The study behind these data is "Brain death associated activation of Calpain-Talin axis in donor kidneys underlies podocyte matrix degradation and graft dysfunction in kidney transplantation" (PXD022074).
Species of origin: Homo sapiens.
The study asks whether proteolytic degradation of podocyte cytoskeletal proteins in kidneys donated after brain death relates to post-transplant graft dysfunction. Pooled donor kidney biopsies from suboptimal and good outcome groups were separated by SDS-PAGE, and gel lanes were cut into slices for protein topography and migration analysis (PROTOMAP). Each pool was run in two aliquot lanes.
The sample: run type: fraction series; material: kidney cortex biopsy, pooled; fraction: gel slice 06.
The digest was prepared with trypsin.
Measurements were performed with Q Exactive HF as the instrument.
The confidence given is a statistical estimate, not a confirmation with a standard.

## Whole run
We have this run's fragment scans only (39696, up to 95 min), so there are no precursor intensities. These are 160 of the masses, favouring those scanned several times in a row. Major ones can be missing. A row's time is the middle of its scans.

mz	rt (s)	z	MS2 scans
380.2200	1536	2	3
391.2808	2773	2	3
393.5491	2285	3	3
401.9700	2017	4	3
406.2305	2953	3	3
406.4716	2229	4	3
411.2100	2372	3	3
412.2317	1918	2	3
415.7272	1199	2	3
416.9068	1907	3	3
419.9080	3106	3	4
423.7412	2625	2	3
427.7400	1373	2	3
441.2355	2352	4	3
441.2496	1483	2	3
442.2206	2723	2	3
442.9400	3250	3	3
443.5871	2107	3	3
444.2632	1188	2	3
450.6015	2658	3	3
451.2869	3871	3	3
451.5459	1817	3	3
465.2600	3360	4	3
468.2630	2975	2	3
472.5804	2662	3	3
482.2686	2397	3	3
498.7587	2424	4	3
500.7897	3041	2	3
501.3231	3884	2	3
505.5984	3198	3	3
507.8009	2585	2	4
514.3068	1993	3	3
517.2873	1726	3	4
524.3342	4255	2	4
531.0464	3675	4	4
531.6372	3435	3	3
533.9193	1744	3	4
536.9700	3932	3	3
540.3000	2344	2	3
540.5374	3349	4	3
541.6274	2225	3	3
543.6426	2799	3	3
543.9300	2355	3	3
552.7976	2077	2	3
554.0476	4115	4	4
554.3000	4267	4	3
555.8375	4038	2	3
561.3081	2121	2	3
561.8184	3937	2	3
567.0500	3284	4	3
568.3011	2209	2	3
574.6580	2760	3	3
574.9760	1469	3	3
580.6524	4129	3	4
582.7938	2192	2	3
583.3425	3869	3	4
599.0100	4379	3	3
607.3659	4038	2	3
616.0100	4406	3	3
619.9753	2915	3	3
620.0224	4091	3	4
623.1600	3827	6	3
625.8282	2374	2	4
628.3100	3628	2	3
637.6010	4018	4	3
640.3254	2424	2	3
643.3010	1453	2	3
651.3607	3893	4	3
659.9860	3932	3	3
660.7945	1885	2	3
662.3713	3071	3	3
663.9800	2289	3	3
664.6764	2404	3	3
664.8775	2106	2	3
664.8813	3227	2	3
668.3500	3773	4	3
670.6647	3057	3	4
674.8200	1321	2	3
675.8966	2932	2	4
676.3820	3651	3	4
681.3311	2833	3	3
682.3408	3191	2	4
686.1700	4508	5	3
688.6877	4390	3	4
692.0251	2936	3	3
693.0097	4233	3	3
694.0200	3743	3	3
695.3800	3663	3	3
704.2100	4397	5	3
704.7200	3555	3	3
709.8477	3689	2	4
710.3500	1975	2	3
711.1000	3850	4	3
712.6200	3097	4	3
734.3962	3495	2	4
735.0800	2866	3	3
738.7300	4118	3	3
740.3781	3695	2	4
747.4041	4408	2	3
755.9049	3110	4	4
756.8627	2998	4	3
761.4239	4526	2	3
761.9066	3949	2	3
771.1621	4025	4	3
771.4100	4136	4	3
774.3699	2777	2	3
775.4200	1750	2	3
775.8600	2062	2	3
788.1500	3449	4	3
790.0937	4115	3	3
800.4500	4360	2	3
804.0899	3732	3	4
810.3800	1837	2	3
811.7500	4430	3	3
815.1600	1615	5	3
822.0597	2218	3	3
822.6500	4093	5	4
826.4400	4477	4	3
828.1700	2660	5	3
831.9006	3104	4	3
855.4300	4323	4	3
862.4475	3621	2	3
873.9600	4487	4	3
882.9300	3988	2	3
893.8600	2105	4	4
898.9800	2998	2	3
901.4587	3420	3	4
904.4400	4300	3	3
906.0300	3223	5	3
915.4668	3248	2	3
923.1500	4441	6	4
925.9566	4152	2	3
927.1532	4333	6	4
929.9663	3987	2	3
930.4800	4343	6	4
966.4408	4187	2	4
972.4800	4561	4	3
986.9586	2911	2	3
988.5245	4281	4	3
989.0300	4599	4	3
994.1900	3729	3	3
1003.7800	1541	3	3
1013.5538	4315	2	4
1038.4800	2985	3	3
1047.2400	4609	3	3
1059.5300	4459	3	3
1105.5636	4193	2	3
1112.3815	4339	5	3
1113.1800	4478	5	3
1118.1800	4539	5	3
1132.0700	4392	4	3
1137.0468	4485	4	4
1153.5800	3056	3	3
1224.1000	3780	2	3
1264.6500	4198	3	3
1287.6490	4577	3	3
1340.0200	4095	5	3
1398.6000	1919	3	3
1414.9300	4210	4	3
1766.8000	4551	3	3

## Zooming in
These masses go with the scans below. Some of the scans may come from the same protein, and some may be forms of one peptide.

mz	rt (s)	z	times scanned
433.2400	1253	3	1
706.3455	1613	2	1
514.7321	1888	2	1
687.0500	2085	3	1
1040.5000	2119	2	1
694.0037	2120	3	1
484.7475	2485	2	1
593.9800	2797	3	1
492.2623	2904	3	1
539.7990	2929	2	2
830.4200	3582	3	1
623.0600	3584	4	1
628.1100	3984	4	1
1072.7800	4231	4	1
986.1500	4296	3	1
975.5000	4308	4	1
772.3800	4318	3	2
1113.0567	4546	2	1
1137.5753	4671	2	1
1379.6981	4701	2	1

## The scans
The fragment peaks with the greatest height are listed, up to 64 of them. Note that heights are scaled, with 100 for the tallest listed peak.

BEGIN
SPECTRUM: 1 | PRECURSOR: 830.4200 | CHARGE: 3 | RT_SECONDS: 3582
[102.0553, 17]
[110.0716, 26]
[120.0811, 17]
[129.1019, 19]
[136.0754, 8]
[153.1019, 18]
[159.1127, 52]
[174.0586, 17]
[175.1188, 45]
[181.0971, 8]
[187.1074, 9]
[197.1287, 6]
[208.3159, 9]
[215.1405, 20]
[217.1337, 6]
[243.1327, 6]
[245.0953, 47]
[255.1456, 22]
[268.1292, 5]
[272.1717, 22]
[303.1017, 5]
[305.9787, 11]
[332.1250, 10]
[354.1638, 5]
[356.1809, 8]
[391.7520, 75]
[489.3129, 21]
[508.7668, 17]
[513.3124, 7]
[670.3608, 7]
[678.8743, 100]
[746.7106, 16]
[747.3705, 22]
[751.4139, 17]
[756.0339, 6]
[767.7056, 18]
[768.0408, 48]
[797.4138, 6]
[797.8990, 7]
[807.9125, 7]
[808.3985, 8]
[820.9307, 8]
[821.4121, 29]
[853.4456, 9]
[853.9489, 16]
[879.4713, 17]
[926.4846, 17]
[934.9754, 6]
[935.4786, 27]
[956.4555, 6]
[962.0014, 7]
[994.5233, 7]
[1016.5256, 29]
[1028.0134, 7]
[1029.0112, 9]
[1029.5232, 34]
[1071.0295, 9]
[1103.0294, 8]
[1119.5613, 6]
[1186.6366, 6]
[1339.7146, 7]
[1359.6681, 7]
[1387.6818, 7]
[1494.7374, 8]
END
Ions assigned: {"y1 +R": 175.1188, "y4 +SVK": 489.3129, "y6 +FD": 751.4139, "y7 +Q": 879.4713, "y8 +H": 1016.5256, "y8^2+": 508.7668, "y10 +AV": 1186.6366, "y12^2+ +C(+57.02)F": 747.3705, "y14^2+ +LV": 853.4456, "y15^2+ +Y": 934.9754, "y17^2+ +ST": 1029.0112, "y19^3+ +PM(+15.99)": 767.7056, "b2 +SV": 187.1074, "a2": 159.1127, "internal PM(+15.99)S": 332.1250, "imm. H": 110.0716, "imm. F": 120.0811, "imm. Y": 136.0754, "y19^3+ isotope": 768.0408, "y14^2+ isotope": 853.9489, "y15^2+ isotope": 935.4786}
Ranked matches:
#1 SVPM(+15.99)STYLVC(+57.02)FAVHQFDSVKR with an M+2 precursor	high, 85%
#2 SVP(+15.99)MSTYLVC(+57.02)FAVHQFDSVKR with an M+2 precursor	very low, 10%
The fragments leave the site open.
Protein: Glutamyl aminopeptidase (ENPEP, Q07075)

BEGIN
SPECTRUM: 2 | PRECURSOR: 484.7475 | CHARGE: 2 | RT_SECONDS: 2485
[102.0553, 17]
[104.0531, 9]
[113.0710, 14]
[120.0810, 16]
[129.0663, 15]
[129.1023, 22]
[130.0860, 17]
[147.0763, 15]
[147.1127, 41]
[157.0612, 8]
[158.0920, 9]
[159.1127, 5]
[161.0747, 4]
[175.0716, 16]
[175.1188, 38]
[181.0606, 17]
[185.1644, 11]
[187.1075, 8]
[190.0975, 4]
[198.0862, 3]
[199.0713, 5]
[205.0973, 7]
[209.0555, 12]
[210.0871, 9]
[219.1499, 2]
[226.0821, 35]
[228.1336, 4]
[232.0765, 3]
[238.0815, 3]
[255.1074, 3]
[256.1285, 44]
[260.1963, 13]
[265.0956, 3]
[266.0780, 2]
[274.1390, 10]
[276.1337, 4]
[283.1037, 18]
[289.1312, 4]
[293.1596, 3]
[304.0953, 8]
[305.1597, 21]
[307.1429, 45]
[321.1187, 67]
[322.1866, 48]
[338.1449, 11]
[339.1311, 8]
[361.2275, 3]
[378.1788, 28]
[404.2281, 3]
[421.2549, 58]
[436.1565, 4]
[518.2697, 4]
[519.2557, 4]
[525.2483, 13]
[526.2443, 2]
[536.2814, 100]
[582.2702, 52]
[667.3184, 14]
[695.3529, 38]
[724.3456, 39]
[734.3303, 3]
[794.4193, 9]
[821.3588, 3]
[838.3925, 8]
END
Ions assigned: {"y1 +K": 147.1127, "y2 +C(+57.02)": 307.1429, "y3 +A": 378.1788, "y4 +F": 525.2483, "y5 +G": 582.2702, "y6 +L": 695.3529, "y7 +V": 794.4193, "b2 +SS": 175.0716, "b3 +V": 274.1390, "y1-H2O": 129.1023, "y1-NH3": 130.0860, "y2-H2O": 289.1312, "b2-H2O": 157.0612, "b3-H2O": 256.1285, "a2": 147.0763, "internal GFA": 276.1337, "imm. F": 120.0810}
Ranked matches:
#1 SSVLGFAC(+57.02)K	very high, 99%
Protein: Glutamyl aminopeptidase (ENPEP, Q07075)
Probably mixed in: ENGMDVFR, charge 2, m/z 484.22; its peaks: y1 175.1188, y2 322.1866, y3 421.2549, y4 536.2814, y5 667.3184, y6 724.3456

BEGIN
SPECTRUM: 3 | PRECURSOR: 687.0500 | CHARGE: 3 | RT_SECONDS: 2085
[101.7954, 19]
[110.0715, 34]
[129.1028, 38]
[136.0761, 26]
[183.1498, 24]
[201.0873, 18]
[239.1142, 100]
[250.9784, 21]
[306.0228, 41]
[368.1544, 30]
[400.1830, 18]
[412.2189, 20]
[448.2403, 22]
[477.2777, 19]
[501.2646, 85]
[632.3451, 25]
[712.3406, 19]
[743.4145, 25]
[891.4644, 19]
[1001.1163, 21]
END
Ions assigned: {"y4": 501.2646, "y7 +YVQ": 891.4644, "b7": 743.4145, "b9^2+ +PL": 477.2777, "y1-H2O": 129.1028, "b8-NH3^2+": 412.2189, "imm. Y": 136.0761}
Ranked matches:
#1 RISNSGKPLTIYVQPEQK with an M+1 precursor	low, 60%
Protein: Glutamyl aminopeptidase (ENPEP, Q07075), if the peptide is right

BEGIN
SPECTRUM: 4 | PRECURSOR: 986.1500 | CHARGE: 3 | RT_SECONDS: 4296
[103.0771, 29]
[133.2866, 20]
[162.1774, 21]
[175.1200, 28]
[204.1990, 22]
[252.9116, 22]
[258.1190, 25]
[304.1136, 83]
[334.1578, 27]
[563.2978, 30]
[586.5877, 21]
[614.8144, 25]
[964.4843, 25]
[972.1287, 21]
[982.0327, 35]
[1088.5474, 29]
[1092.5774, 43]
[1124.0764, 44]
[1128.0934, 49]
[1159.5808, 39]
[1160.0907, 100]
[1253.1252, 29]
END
Ions assigned: {"y1 +R": 175.1200, "y4 +TWT": 563.2978, "y18^2+": 1088.5474, "y19^2+ +A": 1124.0764, "y20^2+ +A": 1159.5808, "b3 +TSD": 304.1136, "y20^2+ isotope": 1160.0907}
Ranked matches:
#1 TSDFWAALEEASRLPVKEVM(+15.99)DTWTR with an M+2 precursor	moderate, 80%
#2 TSDFWAALEEASRLP(+15.99)VKEVMDTWTR with an M+2 precursor	very low, 10%
The fragments leave the site open.
Protein: Glutamyl aminopeptidase (ENPEP, Q07075)

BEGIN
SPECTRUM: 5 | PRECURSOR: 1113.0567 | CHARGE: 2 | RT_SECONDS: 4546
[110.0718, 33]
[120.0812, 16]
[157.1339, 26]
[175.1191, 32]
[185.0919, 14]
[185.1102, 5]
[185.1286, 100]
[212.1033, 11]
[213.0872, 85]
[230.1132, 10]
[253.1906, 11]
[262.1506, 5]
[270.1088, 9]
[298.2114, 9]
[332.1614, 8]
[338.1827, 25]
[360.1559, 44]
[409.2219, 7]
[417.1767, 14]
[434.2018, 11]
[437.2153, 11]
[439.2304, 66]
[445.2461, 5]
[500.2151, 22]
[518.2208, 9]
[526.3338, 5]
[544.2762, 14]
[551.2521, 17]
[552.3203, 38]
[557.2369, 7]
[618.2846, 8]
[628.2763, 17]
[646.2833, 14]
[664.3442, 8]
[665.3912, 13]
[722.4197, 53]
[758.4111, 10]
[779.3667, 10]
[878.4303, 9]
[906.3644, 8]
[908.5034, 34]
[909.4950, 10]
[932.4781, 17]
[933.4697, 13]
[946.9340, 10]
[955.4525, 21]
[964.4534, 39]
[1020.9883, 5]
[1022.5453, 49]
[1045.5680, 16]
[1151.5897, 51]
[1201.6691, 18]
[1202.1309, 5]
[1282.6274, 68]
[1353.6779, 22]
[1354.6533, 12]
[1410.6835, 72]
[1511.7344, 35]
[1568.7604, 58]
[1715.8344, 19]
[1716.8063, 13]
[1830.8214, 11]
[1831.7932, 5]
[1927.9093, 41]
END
Ions assigned: {"y1 +R": 175.1191, "y2 +Y": 338.1827, "y3 +T": 439.2304, "y4 +I": 552.3203, "y5 +L": 665.3912, "y6 +G": 722.4197, "y7 +W": 908.5034, "y8 +N": 1022.5453, "y9 +E": 1151.5897, "y10 +M": 1282.6274, "y11 +A": 1353.6779, "y12 +G": 1410.6835, "y13 +T": 1511.7344, "y14 +G": 1568.7604, "y15 +F": 1715.8344, "y16 +D": 1830.8214, "y17 +P": 1927.9093, "y17^2+": 964.4534, "y18^2+ +I": 1020.9883, "b2 +IA": 185.1286, "b3 +I": 298.2114, "y17-H2O^2+": 955.4525, "a2": 157.1339, "internal PD-CO": 185.0919, "internal TGA-H2O": 212.1033, "internal PD": 213.0872, "internal TGA": 230.1132, "internal PDF": 360.1559, "internal PDFG": 417.1767, "imm. F": 120.0812}
Ranked matches:
#1 IAIPDFGTGAMENWGLITYR	very high, 99%
Protein: Glutamyl aminopeptidase (ENPEP, Q07075)

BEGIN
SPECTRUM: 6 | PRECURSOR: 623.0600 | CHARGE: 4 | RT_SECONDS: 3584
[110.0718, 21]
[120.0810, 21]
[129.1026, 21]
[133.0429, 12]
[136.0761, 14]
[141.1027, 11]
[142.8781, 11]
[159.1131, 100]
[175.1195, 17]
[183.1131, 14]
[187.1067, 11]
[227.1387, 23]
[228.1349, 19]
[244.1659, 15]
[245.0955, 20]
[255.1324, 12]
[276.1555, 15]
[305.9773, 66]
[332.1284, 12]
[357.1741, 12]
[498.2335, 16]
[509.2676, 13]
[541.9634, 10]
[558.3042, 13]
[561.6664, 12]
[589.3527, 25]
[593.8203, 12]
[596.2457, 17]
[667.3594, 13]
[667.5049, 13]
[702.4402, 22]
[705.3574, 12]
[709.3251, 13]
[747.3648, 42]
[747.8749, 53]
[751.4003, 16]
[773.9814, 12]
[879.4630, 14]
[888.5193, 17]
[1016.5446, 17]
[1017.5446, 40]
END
Ions assigned: {"y1 +R": 175.1195, "y6": 751.4003, "y7 +Q": 879.4630, "y8 +H": 1016.5446, "y9^2+ +V": 558.3042, "y10^2+ +A": 593.8203, "y11^2+ +F": 667.3594, "y12^2+ +C(+57.02)": 747.3648, "b2 +SV": 187.1067, "a2": 159.1131, "internal PM(+15.99)S": 332.1284, "internal PM(+15.99)STYL": 709.3251, "imm. H": 110.0718, "imm. F": 120.0810, "imm. C(cam)": 133.0429, "imm. Y": 136.0761, "y8 isotope": 1017.5446}
Ranked matches:
#1 SVPM(+15.99)STYLVC(+57.02)FAVHQFDSVKR with an M+2 precursor	moderate, 75%
#2 SVP(+15.99)MSTYLVC(+57.02)FAVHQFDSVKR with an M+2 precursor	very low, 15%
The fragments leave the site open.
Protein: Glutamyl aminopeptidase (ENPEP, Q07075)

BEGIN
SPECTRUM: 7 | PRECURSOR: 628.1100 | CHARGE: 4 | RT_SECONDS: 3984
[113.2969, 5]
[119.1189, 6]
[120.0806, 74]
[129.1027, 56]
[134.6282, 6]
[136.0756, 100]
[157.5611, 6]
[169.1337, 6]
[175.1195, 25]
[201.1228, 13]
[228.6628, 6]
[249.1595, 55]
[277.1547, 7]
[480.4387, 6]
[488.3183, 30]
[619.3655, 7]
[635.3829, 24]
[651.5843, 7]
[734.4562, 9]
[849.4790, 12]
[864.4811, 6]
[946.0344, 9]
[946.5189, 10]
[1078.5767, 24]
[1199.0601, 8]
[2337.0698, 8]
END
Ions assigned: {"y1 +R": 175.1195, "y4 +TVI": 488.3183, "y5 +F": 635.3829, "y6 +V": 734.4562, "y7 +D": 849.4790, "y9 +TQ": 1078.5767, "y16^2+": 946.0344, "b2 +YL": 277.1547, "a2": 249.1595, "internal TV": 201.1228, "imm. F": 120.0806, "imm. Y": 136.0756}
Ranked matches:
#1 YLDLLKDTNLIKTQDVFTVIR with an M+1 precursor	high, 85%
Protein: Glutamyl aminopeptidase (ENPEP, Q07075)

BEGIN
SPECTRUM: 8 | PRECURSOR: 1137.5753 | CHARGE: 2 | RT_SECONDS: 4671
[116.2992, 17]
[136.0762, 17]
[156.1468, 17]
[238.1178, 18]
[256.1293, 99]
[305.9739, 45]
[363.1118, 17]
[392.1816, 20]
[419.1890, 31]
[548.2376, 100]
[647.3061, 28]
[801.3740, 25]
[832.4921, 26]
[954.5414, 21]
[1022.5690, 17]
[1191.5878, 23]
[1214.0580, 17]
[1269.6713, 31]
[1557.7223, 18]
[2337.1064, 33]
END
Ions assigned: {"y9": 954.5414, "y12 +DSI": 1269.6713, "b2 +(+42.01)-VN": 256.1293, "b3 +Y": 419.1890, "b4 +E": 548.2376, "b5 +V": 647.3061, "b2-H2O": 238.1178, "b7-H2O": 801.3740, "internal YEV": 392.1816, "imm. Y": 136.0762}
Ranked matches:
#1 (+42.01)-VNYEVATWDSIATALSLNHK	low, 40%
Protein: Glutamyl aminopeptidase (ENPEP, Q07075), if the peptide is right

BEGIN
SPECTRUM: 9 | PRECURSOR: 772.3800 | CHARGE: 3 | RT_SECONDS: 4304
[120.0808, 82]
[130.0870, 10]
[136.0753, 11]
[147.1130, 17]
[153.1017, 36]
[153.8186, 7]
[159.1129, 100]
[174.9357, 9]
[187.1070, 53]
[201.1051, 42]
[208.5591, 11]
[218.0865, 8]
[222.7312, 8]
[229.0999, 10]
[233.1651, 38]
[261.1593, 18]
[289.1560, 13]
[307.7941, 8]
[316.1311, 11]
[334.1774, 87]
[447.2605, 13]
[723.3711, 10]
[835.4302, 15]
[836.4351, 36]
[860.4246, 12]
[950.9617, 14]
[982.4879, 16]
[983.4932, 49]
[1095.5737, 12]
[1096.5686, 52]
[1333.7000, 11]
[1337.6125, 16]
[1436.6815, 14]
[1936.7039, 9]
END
Ions assigned: {"y1 +K": 147.1130, "y6": 723.3711, "y7 +H": 860.4246, "y11": 1337.6125, "y12 +V": 1436.6815, "y16^2+": 950.9617, "b2 +SV": 187.1070, "y1-NH3": 130.0870, "y5-H2O^2+": 289.1560, "a2": 159.1129, "internal PM-CO": 201.1051, "internal PM": 229.0999, "internal PMS": 316.1311, "imm. F": 120.0808, "imm. Y": 136.0753}
Ranked matches:
#1 SVPMSTYLVC(+57.02)FAVHQFDSVK	high, 90%
Protein: Glutamyl aminopeptidase (ENPEP, Q07075)

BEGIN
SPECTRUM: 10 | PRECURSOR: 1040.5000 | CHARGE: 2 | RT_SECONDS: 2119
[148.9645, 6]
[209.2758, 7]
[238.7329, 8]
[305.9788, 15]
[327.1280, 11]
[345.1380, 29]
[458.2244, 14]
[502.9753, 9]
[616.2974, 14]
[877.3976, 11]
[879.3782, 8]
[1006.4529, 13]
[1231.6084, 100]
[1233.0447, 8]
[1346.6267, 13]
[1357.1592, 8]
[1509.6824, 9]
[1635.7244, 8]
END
Ions assigned: {"y8": 877.3976, "y9 +E": 1006.4529, "y11 +PK": 1231.6084, "y11^2+": 616.2974, "y12 +D": 1346.6267, "y13 +Y": 1509.6824, "b3 +ETN": 345.1380, "b4 +L": 458.2244, "b3-H2O": 327.1280}
Ranked matches:
#1 ETNLLYDPKESASSNQQR	high, 90%
Protein: Glutamyl aminopeptidase (ENPEP, Q07075)

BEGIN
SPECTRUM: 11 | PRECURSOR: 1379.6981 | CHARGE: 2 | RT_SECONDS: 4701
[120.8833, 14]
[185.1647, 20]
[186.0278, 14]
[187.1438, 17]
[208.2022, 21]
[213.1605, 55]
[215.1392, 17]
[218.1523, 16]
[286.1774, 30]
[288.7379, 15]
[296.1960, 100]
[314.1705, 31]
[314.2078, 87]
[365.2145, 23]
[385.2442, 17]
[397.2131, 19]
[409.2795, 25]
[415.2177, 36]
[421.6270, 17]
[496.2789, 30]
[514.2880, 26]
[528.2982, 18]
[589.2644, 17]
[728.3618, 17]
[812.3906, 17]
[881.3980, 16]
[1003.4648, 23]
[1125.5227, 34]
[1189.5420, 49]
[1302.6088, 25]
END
Ions assigned: {"y2 +AK": 218.1523, "y3 +F": 365.2145, "y6 +ESF": 728.3618, "y8 +QM(+15.99)": 1003.4648, "y9 +W": 1189.5420, "y10 +L": 1302.6088, "b2 +IV": 213.1605, "b3 +T": 314.2078, "b3-H2O": 296.1960, "b4-H2O": 409.2795, "a2": 185.1647, "internal TI-CO": 187.1438, "internal TI": 215.1392, "internal TIA": 286.1774, "internal IAE": 314.1705, "internal VTIA": 385.2442, "internal TIAE": 415.2177, "internal PFNTE": 589.2644}
Ranked matches:
#1 IVTIAEPFNTELQLWQM(+15.99)ESFFAK	high, 90%
Protein: Glutamyl aminopeptidase (ENPEP, Q07075)

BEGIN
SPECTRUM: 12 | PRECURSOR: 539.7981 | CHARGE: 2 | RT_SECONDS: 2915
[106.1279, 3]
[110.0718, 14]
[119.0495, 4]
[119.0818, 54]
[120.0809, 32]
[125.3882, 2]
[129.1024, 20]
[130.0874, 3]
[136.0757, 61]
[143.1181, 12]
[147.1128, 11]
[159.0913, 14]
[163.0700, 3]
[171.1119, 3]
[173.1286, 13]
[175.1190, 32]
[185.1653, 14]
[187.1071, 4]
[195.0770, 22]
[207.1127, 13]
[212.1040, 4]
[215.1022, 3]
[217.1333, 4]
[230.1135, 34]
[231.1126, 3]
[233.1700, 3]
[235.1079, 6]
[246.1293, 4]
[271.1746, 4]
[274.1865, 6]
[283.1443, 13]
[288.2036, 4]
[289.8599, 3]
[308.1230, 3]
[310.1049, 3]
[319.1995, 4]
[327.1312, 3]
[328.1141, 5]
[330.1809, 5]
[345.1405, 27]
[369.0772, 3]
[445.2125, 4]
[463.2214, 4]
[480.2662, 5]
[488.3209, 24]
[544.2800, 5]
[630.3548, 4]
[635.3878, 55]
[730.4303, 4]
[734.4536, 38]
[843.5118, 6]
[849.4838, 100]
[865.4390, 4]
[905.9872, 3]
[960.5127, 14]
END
Ions assigned: {"y1 +R": 175.1190, "y2 +I": 288.2036, "y4 +TV": 488.3209, "y5 +F": 635.3878, "y6 +V": 734.4536, "y7 +D": 849.4838, "b2 +TQ": 230.1135, "b3 +D": 345.1405, "y2-NH3": 271.1746, "y8-NH3": 960.5127, "y8-H2O^2+": 480.2662, "b2-H2O": 212.1040, "b3-H2O": 327.1312, "b3-NH3": 328.1141, "internal DV-CO": 187.1071, "internal DV": 215.1022, "internal DVFT": 463.2214, "imm. F": 120.0809}
Ranked matches:
#1 TQDVFTVIR	very high, 99%
Protein: Glutamyl aminopeptidase (ENPEP, Q07075)

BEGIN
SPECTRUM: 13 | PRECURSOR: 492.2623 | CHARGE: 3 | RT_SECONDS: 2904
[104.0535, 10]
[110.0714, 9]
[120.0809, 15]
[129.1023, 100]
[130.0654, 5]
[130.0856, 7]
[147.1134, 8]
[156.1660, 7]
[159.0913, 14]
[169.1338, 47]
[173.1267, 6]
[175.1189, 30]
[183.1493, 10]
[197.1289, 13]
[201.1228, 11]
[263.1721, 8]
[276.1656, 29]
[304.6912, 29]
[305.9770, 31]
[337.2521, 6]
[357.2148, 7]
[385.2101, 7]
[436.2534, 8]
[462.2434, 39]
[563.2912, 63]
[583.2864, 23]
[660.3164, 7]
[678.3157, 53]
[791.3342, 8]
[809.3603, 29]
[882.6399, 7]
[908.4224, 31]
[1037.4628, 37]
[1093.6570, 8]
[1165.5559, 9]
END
Ions assigned: {"y1 +R": 175.1189, "y2 +T": 276.1656, "y3 +W": 462.2434, "y4 +T": 563.2912, "y5 +D": 678.3157, "y6 +M": 809.3603, "y7 +V": 908.4224, "y8 +E": 1037.4628, "y9 +K": 1165.5559, "y9^2+": 583.2864, "y5-H2O": 660.3164, "a2": 183.1493, "internal PV-CO": 169.1338, "internal PV": 197.1289, "imm. M": 104.0535, "imm. W": 159.0913}
Ranked matches:
#1 LPVKEVMDTWTR	very high, 99%
Protein: Glutamyl aminopeptidase (ENPEP, Q07075)

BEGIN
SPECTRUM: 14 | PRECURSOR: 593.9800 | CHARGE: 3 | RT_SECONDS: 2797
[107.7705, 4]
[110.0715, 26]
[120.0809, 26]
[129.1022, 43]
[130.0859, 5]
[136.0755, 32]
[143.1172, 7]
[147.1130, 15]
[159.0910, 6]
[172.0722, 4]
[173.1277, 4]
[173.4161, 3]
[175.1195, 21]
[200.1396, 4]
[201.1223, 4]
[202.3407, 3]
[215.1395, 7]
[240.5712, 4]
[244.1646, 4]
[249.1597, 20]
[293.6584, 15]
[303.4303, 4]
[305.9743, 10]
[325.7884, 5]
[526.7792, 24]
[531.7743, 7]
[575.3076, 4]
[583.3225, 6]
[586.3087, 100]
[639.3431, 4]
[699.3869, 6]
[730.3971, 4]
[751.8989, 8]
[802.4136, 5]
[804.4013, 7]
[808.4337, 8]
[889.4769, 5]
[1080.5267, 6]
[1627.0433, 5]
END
Ions assigned: {"y1 +R": 175.1195, "y4 +PWQ": 586.3087, "y4^2+": 293.6584, "y5 +L": 699.3869, "y11^2+": 751.8989, "y12^2+ +L": 808.4337, "b8": 1080.5267, "b6-NH3": 802.4136, "b8-H2O^2+": 531.7743, "a2": 249.1597, "imm. F": 120.0809, "imm. Y": 136.0755, "imm. W": 159.0910}
Ranked matches:
#1 YLKREENFLPWQR with an M+1 precursor	moderate, 80%
Protein: Glutamyl aminopeptidase (ENPEP, Q07075), if the peptide is right

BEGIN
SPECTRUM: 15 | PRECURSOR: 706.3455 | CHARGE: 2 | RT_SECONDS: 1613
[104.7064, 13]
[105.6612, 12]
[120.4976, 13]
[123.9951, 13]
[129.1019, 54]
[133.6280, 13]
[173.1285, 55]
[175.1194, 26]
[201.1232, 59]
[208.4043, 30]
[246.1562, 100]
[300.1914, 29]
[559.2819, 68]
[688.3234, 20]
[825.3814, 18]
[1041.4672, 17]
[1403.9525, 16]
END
Ions assigned: {"y1 +R": 175.1194, "y2 +A": 246.1562, "y5 +PTD": 559.2819, "y6 +E": 688.3234, "y7 +H": 825.3814, "y9 +TD": 1041.4672, "b2 +SI": 201.1232, "b3 +V": 300.1914, "a2": 173.1285}
Ranked matches:
#1 SIVATDHEPTDAR	very high, 99%
Protein: Glutamyl aminopeptidase (ENPEP, Q07075)

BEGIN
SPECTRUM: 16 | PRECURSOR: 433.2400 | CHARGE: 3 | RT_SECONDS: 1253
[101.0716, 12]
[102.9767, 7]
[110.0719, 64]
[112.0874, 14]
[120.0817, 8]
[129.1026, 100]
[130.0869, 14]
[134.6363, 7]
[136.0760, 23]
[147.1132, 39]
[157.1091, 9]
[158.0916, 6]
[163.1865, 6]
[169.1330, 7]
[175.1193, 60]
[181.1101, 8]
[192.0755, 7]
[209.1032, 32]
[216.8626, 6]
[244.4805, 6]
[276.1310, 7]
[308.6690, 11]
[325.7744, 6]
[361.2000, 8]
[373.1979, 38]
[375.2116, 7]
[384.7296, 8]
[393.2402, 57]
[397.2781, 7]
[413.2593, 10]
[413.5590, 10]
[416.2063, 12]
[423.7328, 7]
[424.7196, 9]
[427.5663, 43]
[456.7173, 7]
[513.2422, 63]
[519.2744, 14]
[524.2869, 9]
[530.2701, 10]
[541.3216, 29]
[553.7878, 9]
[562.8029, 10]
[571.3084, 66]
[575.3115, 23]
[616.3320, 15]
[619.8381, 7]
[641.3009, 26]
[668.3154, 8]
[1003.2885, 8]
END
Ions assigned: {"y1 +R": 175.1193, "y6^2+": 393.2402, "y10^2+": 571.3084, "b5": 513.2422, "b6 +Q": 641.3009, "y1-H2O": 157.1091, "y1-NH3": 158.0916, "y3-NH3": 413.2593, "y4-NH3": 541.3216, "y6-NH3^2+": 384.7296, "b10-NH3^2+": 553.7878, "prec-NH3^3+": 427.5663, "imm. Q": 101.0716, "imm. R-NH3": 112.0874}
Ranked matches:
#1 RPSGDQVQVRR	high, 90%
Protein: Glutamyl aminopeptidase (ENPEP, Q07075)

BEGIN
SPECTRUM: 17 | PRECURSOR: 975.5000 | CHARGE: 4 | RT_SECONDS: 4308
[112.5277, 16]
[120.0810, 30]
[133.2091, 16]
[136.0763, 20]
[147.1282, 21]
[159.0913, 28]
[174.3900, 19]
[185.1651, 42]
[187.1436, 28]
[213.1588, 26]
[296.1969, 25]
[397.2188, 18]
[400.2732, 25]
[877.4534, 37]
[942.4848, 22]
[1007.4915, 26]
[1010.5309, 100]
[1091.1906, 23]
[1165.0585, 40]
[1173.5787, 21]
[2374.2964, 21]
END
Ions assigned: {"y10": 1010.5309, "y11 +Y": 1173.5787, "y16^2+": 877.4534, "y18^2+ +ME": 1007.4915, "b2 +IV": 213.1588, "b3-H2O": 296.1969, "a2": 185.1651, "imm. F": 120.0810, "imm. Y": 136.0763, "imm. W": 159.0913}
Ranked matches:
#1 IVTIAEPFNTELQLWQMESFFAKYPQAGAGEKPR with an M+2 precursor	very low, 35%
#2 IVTIAEPFNTELQLWQ(+0.98)MESFFAKYPQAGAGEKPR with an M+1 precursor	very low, 20%
Either deamidation, or the instrument picked a heavier isotope.
Protein: Glutamyl aminopeptidase (ENPEP, Q07075), if the peptide is right

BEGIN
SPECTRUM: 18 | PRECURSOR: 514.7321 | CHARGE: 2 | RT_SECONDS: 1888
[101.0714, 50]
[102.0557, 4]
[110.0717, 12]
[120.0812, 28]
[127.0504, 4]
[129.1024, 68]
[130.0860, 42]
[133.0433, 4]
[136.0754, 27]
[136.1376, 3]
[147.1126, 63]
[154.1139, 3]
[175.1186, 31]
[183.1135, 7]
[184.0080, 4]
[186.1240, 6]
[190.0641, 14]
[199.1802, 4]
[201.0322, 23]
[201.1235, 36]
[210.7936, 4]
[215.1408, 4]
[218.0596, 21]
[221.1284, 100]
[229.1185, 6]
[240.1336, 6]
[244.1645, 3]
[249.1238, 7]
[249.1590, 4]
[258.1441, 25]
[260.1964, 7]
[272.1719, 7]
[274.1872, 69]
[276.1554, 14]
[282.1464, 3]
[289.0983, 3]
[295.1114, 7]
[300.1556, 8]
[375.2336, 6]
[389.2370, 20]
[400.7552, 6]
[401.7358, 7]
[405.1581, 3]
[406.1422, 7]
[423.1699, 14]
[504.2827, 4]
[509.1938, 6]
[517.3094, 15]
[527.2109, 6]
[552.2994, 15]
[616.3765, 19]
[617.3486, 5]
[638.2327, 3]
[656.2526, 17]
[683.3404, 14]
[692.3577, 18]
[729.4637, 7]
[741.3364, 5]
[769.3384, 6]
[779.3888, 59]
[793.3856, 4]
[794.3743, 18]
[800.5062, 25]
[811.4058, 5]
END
Ions assigned: {"y1 +K": 147.1126, "y2 +E": 276.1554, "y3 +L": 389.2370, "y4 +Y": 552.2994, "y5 +M": 683.3404, "y6 +Q": 811.4058, "b2 +GC(+57.02)": 218.0596, "y1-H2O": 129.1024, "y1-NH3": 130.0860, "y2-H2O": 258.1441, "y6-H2O": 793.3856, "y6-NH3": 794.3743, "a2": 190.0641, "internal QMY": 423.1699, "imm. Q": 101.0714, "imm. E": 102.0557, "imm. C(cam)": 133.0433, "imm. Y": 136.0754}
Ranked matches:
#1 GC(+57.02)QMYLEK	very high, 99%
Protein: Glutamyl aminopeptidase (ENPEP, Q07075)

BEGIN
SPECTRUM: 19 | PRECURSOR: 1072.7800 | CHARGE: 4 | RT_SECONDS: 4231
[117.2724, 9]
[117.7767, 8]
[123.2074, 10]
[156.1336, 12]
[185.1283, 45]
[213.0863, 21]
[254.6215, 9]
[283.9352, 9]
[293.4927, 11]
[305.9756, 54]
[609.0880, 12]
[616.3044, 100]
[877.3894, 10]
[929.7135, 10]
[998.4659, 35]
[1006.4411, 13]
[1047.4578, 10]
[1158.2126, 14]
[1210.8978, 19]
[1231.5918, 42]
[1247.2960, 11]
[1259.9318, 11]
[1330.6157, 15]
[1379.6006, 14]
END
Ions assigned: {"y9": 1006.4411, "y11 +PK": 1231.5918, "y11^2+": 616.3044, "b2 +IA": 185.1283}
Ranked matches:
#1 IAIPDFGTGAMENWGLITYRETNLLYDPKESASSNQQR with an M+2 precursor	low, 45%
#2 IAIPDFGTGAMEN(+0.98)WGLITYRETNLLYDPKESASSNQQR with an M+1 precursor	very low, 5%
#3 IAIPDFGTGAMENWGLITYRETN(+0.98)LLYDPKESASSNQQR with an M+1 precursor	very low, 5%
Either deamidation, or the instrument picked a heavier isotope.
Protein: Glutamyl aminopeptidase (ENPEP, Q07075), if the peptide is right

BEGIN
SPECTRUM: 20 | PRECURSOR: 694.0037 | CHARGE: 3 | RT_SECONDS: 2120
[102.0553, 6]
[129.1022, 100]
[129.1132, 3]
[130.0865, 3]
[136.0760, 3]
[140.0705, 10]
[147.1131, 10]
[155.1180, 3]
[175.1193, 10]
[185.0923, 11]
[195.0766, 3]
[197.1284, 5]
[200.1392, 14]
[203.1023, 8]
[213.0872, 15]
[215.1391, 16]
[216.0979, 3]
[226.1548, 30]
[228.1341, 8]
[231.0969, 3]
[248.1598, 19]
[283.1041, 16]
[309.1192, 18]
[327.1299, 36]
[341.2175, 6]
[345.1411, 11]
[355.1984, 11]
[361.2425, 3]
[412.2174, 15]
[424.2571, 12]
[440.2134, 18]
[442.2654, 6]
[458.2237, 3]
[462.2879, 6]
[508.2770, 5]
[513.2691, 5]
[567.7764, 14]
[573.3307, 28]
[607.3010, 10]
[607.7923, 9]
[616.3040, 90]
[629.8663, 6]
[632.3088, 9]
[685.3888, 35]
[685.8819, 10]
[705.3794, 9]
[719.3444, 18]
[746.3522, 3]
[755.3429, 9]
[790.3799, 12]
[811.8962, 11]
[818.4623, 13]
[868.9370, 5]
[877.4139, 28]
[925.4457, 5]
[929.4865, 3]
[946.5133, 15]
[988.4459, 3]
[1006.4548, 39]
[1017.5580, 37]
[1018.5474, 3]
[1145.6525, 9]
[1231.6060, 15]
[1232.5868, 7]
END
Same neutral mass as scan 10, at another charge and at about the same time. Shared peaks include scan 10's b3, b4, y8, y9, y11 and y11^2+.
Ions assigned: {"y1 +R": 175.1193, "y5": 632.3088, "y6 +S": 719.3444, "y7 +A": 790.3799, "y8 +S": 877.4139, "y9 +E": 1006.4548, "y10^2+ +K": 567.7764, "y11 +P": 1231.6060, "y11^2+": 616.3040, "y13^2+ +YD": 755.3429, "y14^2+ +L": 811.8962, "y16^2+ +NL": 925.4457, "b2 +ET": 231.0969, "b3 +N": 345.1411, "b4 +L": 458.2237, "y9-H2O": 988.4459, "y11-H2O^2+": 607.3010, "y11-NH3^2+": 607.7923, "y13-H2O^2+": 746.3522, "b2-H2O": 213.0872, "b3-H2O": 327.1299, "b4-H2O": 440.2134, "a1": 102.0553, "a2": 203.1023, "internal NL-CO": 200.1392, "internal TN": 216.0979, "internal PK": 226.1548, "internal NL": 228.1341, "internal NLL": 341.2175, "internal PKE": 355.1984, "internal PKESA": 513.2691, "imm. R": 129.1132, "imm. Y": 136.0760}
Ranked matches:
#1 ETNLLYDPKESASSNQQR	very high, 99%
Protein: Glutamyl aminopeptidase (ENPEP, Q07075)
Probably mixed in: ELKAQLNETLTK, charge 2, m/z 694.39; its peaks: y1 147.1131, y2 248.1598, y3 361.2425, b4 442.2654, y6 705.3794, y7 818.4623, y9 1017.5580, y10 1145.6525

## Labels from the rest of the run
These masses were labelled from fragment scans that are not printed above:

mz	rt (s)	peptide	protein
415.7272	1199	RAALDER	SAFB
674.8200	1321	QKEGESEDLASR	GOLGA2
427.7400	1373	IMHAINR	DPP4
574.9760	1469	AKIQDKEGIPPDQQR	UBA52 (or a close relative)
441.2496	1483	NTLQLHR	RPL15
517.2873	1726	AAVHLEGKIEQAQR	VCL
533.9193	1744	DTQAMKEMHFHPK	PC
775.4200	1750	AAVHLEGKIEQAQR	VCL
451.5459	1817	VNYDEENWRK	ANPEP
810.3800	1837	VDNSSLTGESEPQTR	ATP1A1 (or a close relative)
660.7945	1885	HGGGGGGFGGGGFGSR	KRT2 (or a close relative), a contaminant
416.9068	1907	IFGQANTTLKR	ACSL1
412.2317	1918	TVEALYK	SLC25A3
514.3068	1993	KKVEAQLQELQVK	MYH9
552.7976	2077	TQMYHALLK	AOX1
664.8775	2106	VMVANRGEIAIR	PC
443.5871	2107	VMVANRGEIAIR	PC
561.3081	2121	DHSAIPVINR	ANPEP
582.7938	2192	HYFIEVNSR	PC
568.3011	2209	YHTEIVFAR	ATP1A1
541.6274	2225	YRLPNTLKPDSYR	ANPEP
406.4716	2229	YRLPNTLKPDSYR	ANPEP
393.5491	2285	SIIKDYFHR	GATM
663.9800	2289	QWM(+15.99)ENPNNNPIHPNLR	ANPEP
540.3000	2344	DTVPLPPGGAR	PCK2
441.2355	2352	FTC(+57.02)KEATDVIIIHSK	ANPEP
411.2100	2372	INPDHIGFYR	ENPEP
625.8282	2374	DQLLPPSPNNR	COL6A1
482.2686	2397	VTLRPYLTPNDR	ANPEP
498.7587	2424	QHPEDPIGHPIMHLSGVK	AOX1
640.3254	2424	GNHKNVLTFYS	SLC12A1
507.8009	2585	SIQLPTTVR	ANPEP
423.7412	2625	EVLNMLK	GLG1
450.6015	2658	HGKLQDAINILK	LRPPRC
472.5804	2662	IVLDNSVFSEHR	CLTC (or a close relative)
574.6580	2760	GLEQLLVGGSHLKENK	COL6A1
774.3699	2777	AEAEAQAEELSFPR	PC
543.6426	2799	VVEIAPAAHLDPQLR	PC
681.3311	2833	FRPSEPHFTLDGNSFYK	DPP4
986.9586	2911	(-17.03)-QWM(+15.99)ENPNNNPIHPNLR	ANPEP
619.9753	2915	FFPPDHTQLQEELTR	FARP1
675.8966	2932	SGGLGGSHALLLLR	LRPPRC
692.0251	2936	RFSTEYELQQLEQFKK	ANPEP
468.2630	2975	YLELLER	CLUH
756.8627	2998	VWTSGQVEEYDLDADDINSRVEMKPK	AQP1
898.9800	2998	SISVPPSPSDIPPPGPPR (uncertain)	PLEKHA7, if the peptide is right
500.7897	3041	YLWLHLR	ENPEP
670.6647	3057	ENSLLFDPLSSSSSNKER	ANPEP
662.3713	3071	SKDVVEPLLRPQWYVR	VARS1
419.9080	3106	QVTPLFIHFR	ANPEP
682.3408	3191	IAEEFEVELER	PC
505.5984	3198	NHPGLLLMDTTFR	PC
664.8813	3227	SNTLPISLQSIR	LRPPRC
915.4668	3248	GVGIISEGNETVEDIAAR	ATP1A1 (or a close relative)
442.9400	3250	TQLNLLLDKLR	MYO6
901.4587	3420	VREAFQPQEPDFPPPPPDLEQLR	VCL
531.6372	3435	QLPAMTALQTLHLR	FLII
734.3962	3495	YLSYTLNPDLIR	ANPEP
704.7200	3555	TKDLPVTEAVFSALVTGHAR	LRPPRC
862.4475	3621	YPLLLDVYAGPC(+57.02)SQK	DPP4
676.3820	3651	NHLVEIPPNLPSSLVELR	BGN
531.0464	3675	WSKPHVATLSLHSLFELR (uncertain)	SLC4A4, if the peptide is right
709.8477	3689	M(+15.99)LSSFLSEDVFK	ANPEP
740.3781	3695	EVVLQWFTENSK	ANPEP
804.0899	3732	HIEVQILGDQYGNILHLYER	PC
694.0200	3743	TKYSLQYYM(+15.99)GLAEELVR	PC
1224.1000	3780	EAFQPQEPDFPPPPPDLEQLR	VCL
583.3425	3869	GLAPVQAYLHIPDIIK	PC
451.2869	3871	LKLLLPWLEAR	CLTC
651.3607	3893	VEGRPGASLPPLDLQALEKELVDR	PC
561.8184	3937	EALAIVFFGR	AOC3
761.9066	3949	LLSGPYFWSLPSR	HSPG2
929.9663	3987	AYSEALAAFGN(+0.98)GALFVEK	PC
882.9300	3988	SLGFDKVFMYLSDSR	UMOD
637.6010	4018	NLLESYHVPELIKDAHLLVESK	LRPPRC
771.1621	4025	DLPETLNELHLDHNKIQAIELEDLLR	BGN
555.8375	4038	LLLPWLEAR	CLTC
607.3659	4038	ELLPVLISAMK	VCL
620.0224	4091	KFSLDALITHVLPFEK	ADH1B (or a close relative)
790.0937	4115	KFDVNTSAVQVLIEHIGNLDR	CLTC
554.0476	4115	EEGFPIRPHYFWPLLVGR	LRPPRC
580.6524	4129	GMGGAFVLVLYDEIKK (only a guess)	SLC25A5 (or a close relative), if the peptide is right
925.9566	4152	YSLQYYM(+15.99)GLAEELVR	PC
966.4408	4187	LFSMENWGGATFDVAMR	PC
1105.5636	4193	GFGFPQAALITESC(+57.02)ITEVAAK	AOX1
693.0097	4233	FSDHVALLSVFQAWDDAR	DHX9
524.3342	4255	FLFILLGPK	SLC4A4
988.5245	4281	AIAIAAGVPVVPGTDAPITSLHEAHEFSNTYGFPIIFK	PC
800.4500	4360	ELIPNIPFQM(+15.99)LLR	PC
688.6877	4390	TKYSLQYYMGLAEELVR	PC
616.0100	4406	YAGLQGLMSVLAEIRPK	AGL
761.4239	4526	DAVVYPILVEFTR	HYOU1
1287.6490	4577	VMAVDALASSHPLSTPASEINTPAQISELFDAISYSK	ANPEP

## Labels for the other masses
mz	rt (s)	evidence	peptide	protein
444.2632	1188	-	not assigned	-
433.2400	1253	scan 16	RPSGDQVQVRR	ENPEP
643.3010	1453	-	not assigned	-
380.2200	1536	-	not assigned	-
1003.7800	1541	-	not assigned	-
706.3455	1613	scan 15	SIVATDHEPTDAR	ENPEP
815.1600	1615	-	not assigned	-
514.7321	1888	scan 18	GC(+57.02)QMYLEK	ENPEP
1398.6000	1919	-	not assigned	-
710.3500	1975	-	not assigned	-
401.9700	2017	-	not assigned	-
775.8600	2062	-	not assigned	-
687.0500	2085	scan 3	RISNSGKPLTIYVQPEQK with an M+1 precursor (uncertain)	ENPEP, if the peptide is right
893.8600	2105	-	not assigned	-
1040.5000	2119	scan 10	ETNLLYDPKESASSNQQR	ENPEP
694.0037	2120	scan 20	ETNLLYDPKESASSNQQR	ENPEP
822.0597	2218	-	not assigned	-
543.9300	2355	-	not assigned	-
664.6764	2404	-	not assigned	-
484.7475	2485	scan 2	SSVLGFAC(+57.02)K	ENPEP
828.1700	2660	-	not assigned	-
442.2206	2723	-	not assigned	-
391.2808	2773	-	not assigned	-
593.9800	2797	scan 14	YLKREENFLPWQR with an M+1 precursor (uncertain)	ENPEP, if the peptide is right
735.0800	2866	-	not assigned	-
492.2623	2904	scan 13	LPVKEVMDTWTR	ENPEP
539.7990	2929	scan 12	TQDVFTVIR	ENPEP
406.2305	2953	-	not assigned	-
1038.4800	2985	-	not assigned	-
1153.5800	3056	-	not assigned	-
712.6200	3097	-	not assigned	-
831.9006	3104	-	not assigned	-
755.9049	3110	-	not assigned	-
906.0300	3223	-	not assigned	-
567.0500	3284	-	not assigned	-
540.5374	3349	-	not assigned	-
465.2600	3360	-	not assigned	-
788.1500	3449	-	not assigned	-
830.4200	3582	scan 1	SVPM(+15.99)STYLVC(+57.02)FAVHQFDSVKR with an M+2 precursor (site uncertain)	ENPEP
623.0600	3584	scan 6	SVPM(+15.99)STYLVC(+57.02)FAVHQFDSVKR with an M+2 precursor (site uncertain)	ENPEP
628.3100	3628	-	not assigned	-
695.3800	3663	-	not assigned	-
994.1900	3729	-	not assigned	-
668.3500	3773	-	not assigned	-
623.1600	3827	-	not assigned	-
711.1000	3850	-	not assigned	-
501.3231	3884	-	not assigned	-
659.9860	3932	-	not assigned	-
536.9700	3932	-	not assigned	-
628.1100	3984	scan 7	YLDLLKDTNLIKTQDVFTVIR with an M+1 precursor	ENPEP
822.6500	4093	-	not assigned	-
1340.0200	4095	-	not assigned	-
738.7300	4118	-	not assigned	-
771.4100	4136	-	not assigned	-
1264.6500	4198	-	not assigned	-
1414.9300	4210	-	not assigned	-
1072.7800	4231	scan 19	IAIPDFGTGAMENWGLITYRETNLLYDPKESASSNQQR with an M+2 precursor (only a guess)	ENPEP, if the peptide is right
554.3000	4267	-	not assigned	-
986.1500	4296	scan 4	TSDFWAALEEASRLPVKEVM(+15.99)DTWTR with an M+2 precursor (site uncertain)	ENPEP
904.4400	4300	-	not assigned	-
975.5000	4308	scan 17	IVTIAEPFNTELQLWQMESFFAKYPQAGAGEKPR with an M+2 precursor (only a guess)	ENPEP, if the peptide is right
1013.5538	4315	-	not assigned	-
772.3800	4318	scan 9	SVPMSTYLVC(+57.02)FAVHQFDSVK	ENPEP
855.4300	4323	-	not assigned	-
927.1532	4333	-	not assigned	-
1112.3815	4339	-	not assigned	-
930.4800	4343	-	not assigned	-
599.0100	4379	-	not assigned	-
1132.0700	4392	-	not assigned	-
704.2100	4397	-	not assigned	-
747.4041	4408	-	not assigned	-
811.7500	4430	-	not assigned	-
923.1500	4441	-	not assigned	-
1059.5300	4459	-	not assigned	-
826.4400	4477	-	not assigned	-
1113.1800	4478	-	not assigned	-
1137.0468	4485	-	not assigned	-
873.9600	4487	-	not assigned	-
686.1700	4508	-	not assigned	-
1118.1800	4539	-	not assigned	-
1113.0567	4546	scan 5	IAIPDFGTGAMENWGLITYR	ENPEP
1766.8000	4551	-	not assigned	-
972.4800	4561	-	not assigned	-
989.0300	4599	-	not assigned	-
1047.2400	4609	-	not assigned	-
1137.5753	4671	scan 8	(+42.01)-VNYEVATWDSIATALSLNHK (only a guess)	ENPEP, if the peptide is right
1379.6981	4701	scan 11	IVTIAEPFNTELQLWQM(+15.99)ESFFAK	ENPEP

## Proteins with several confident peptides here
- Scans 1, 2, 4, 5, 6, 7, 9, 10, 11, 12, 13, 15, 16, 18 and 20: 13 peptides of Glutamyl aminopeptidase (ENPEP, Q07075). These scans cover residues 149-159, 216-228, 279-299, 349-386, 501-508, 516-540, 746-754, 835-855 and 892-914 of its 957 residues. Scans 3, 8, 14, 17 and 19 may belong here too.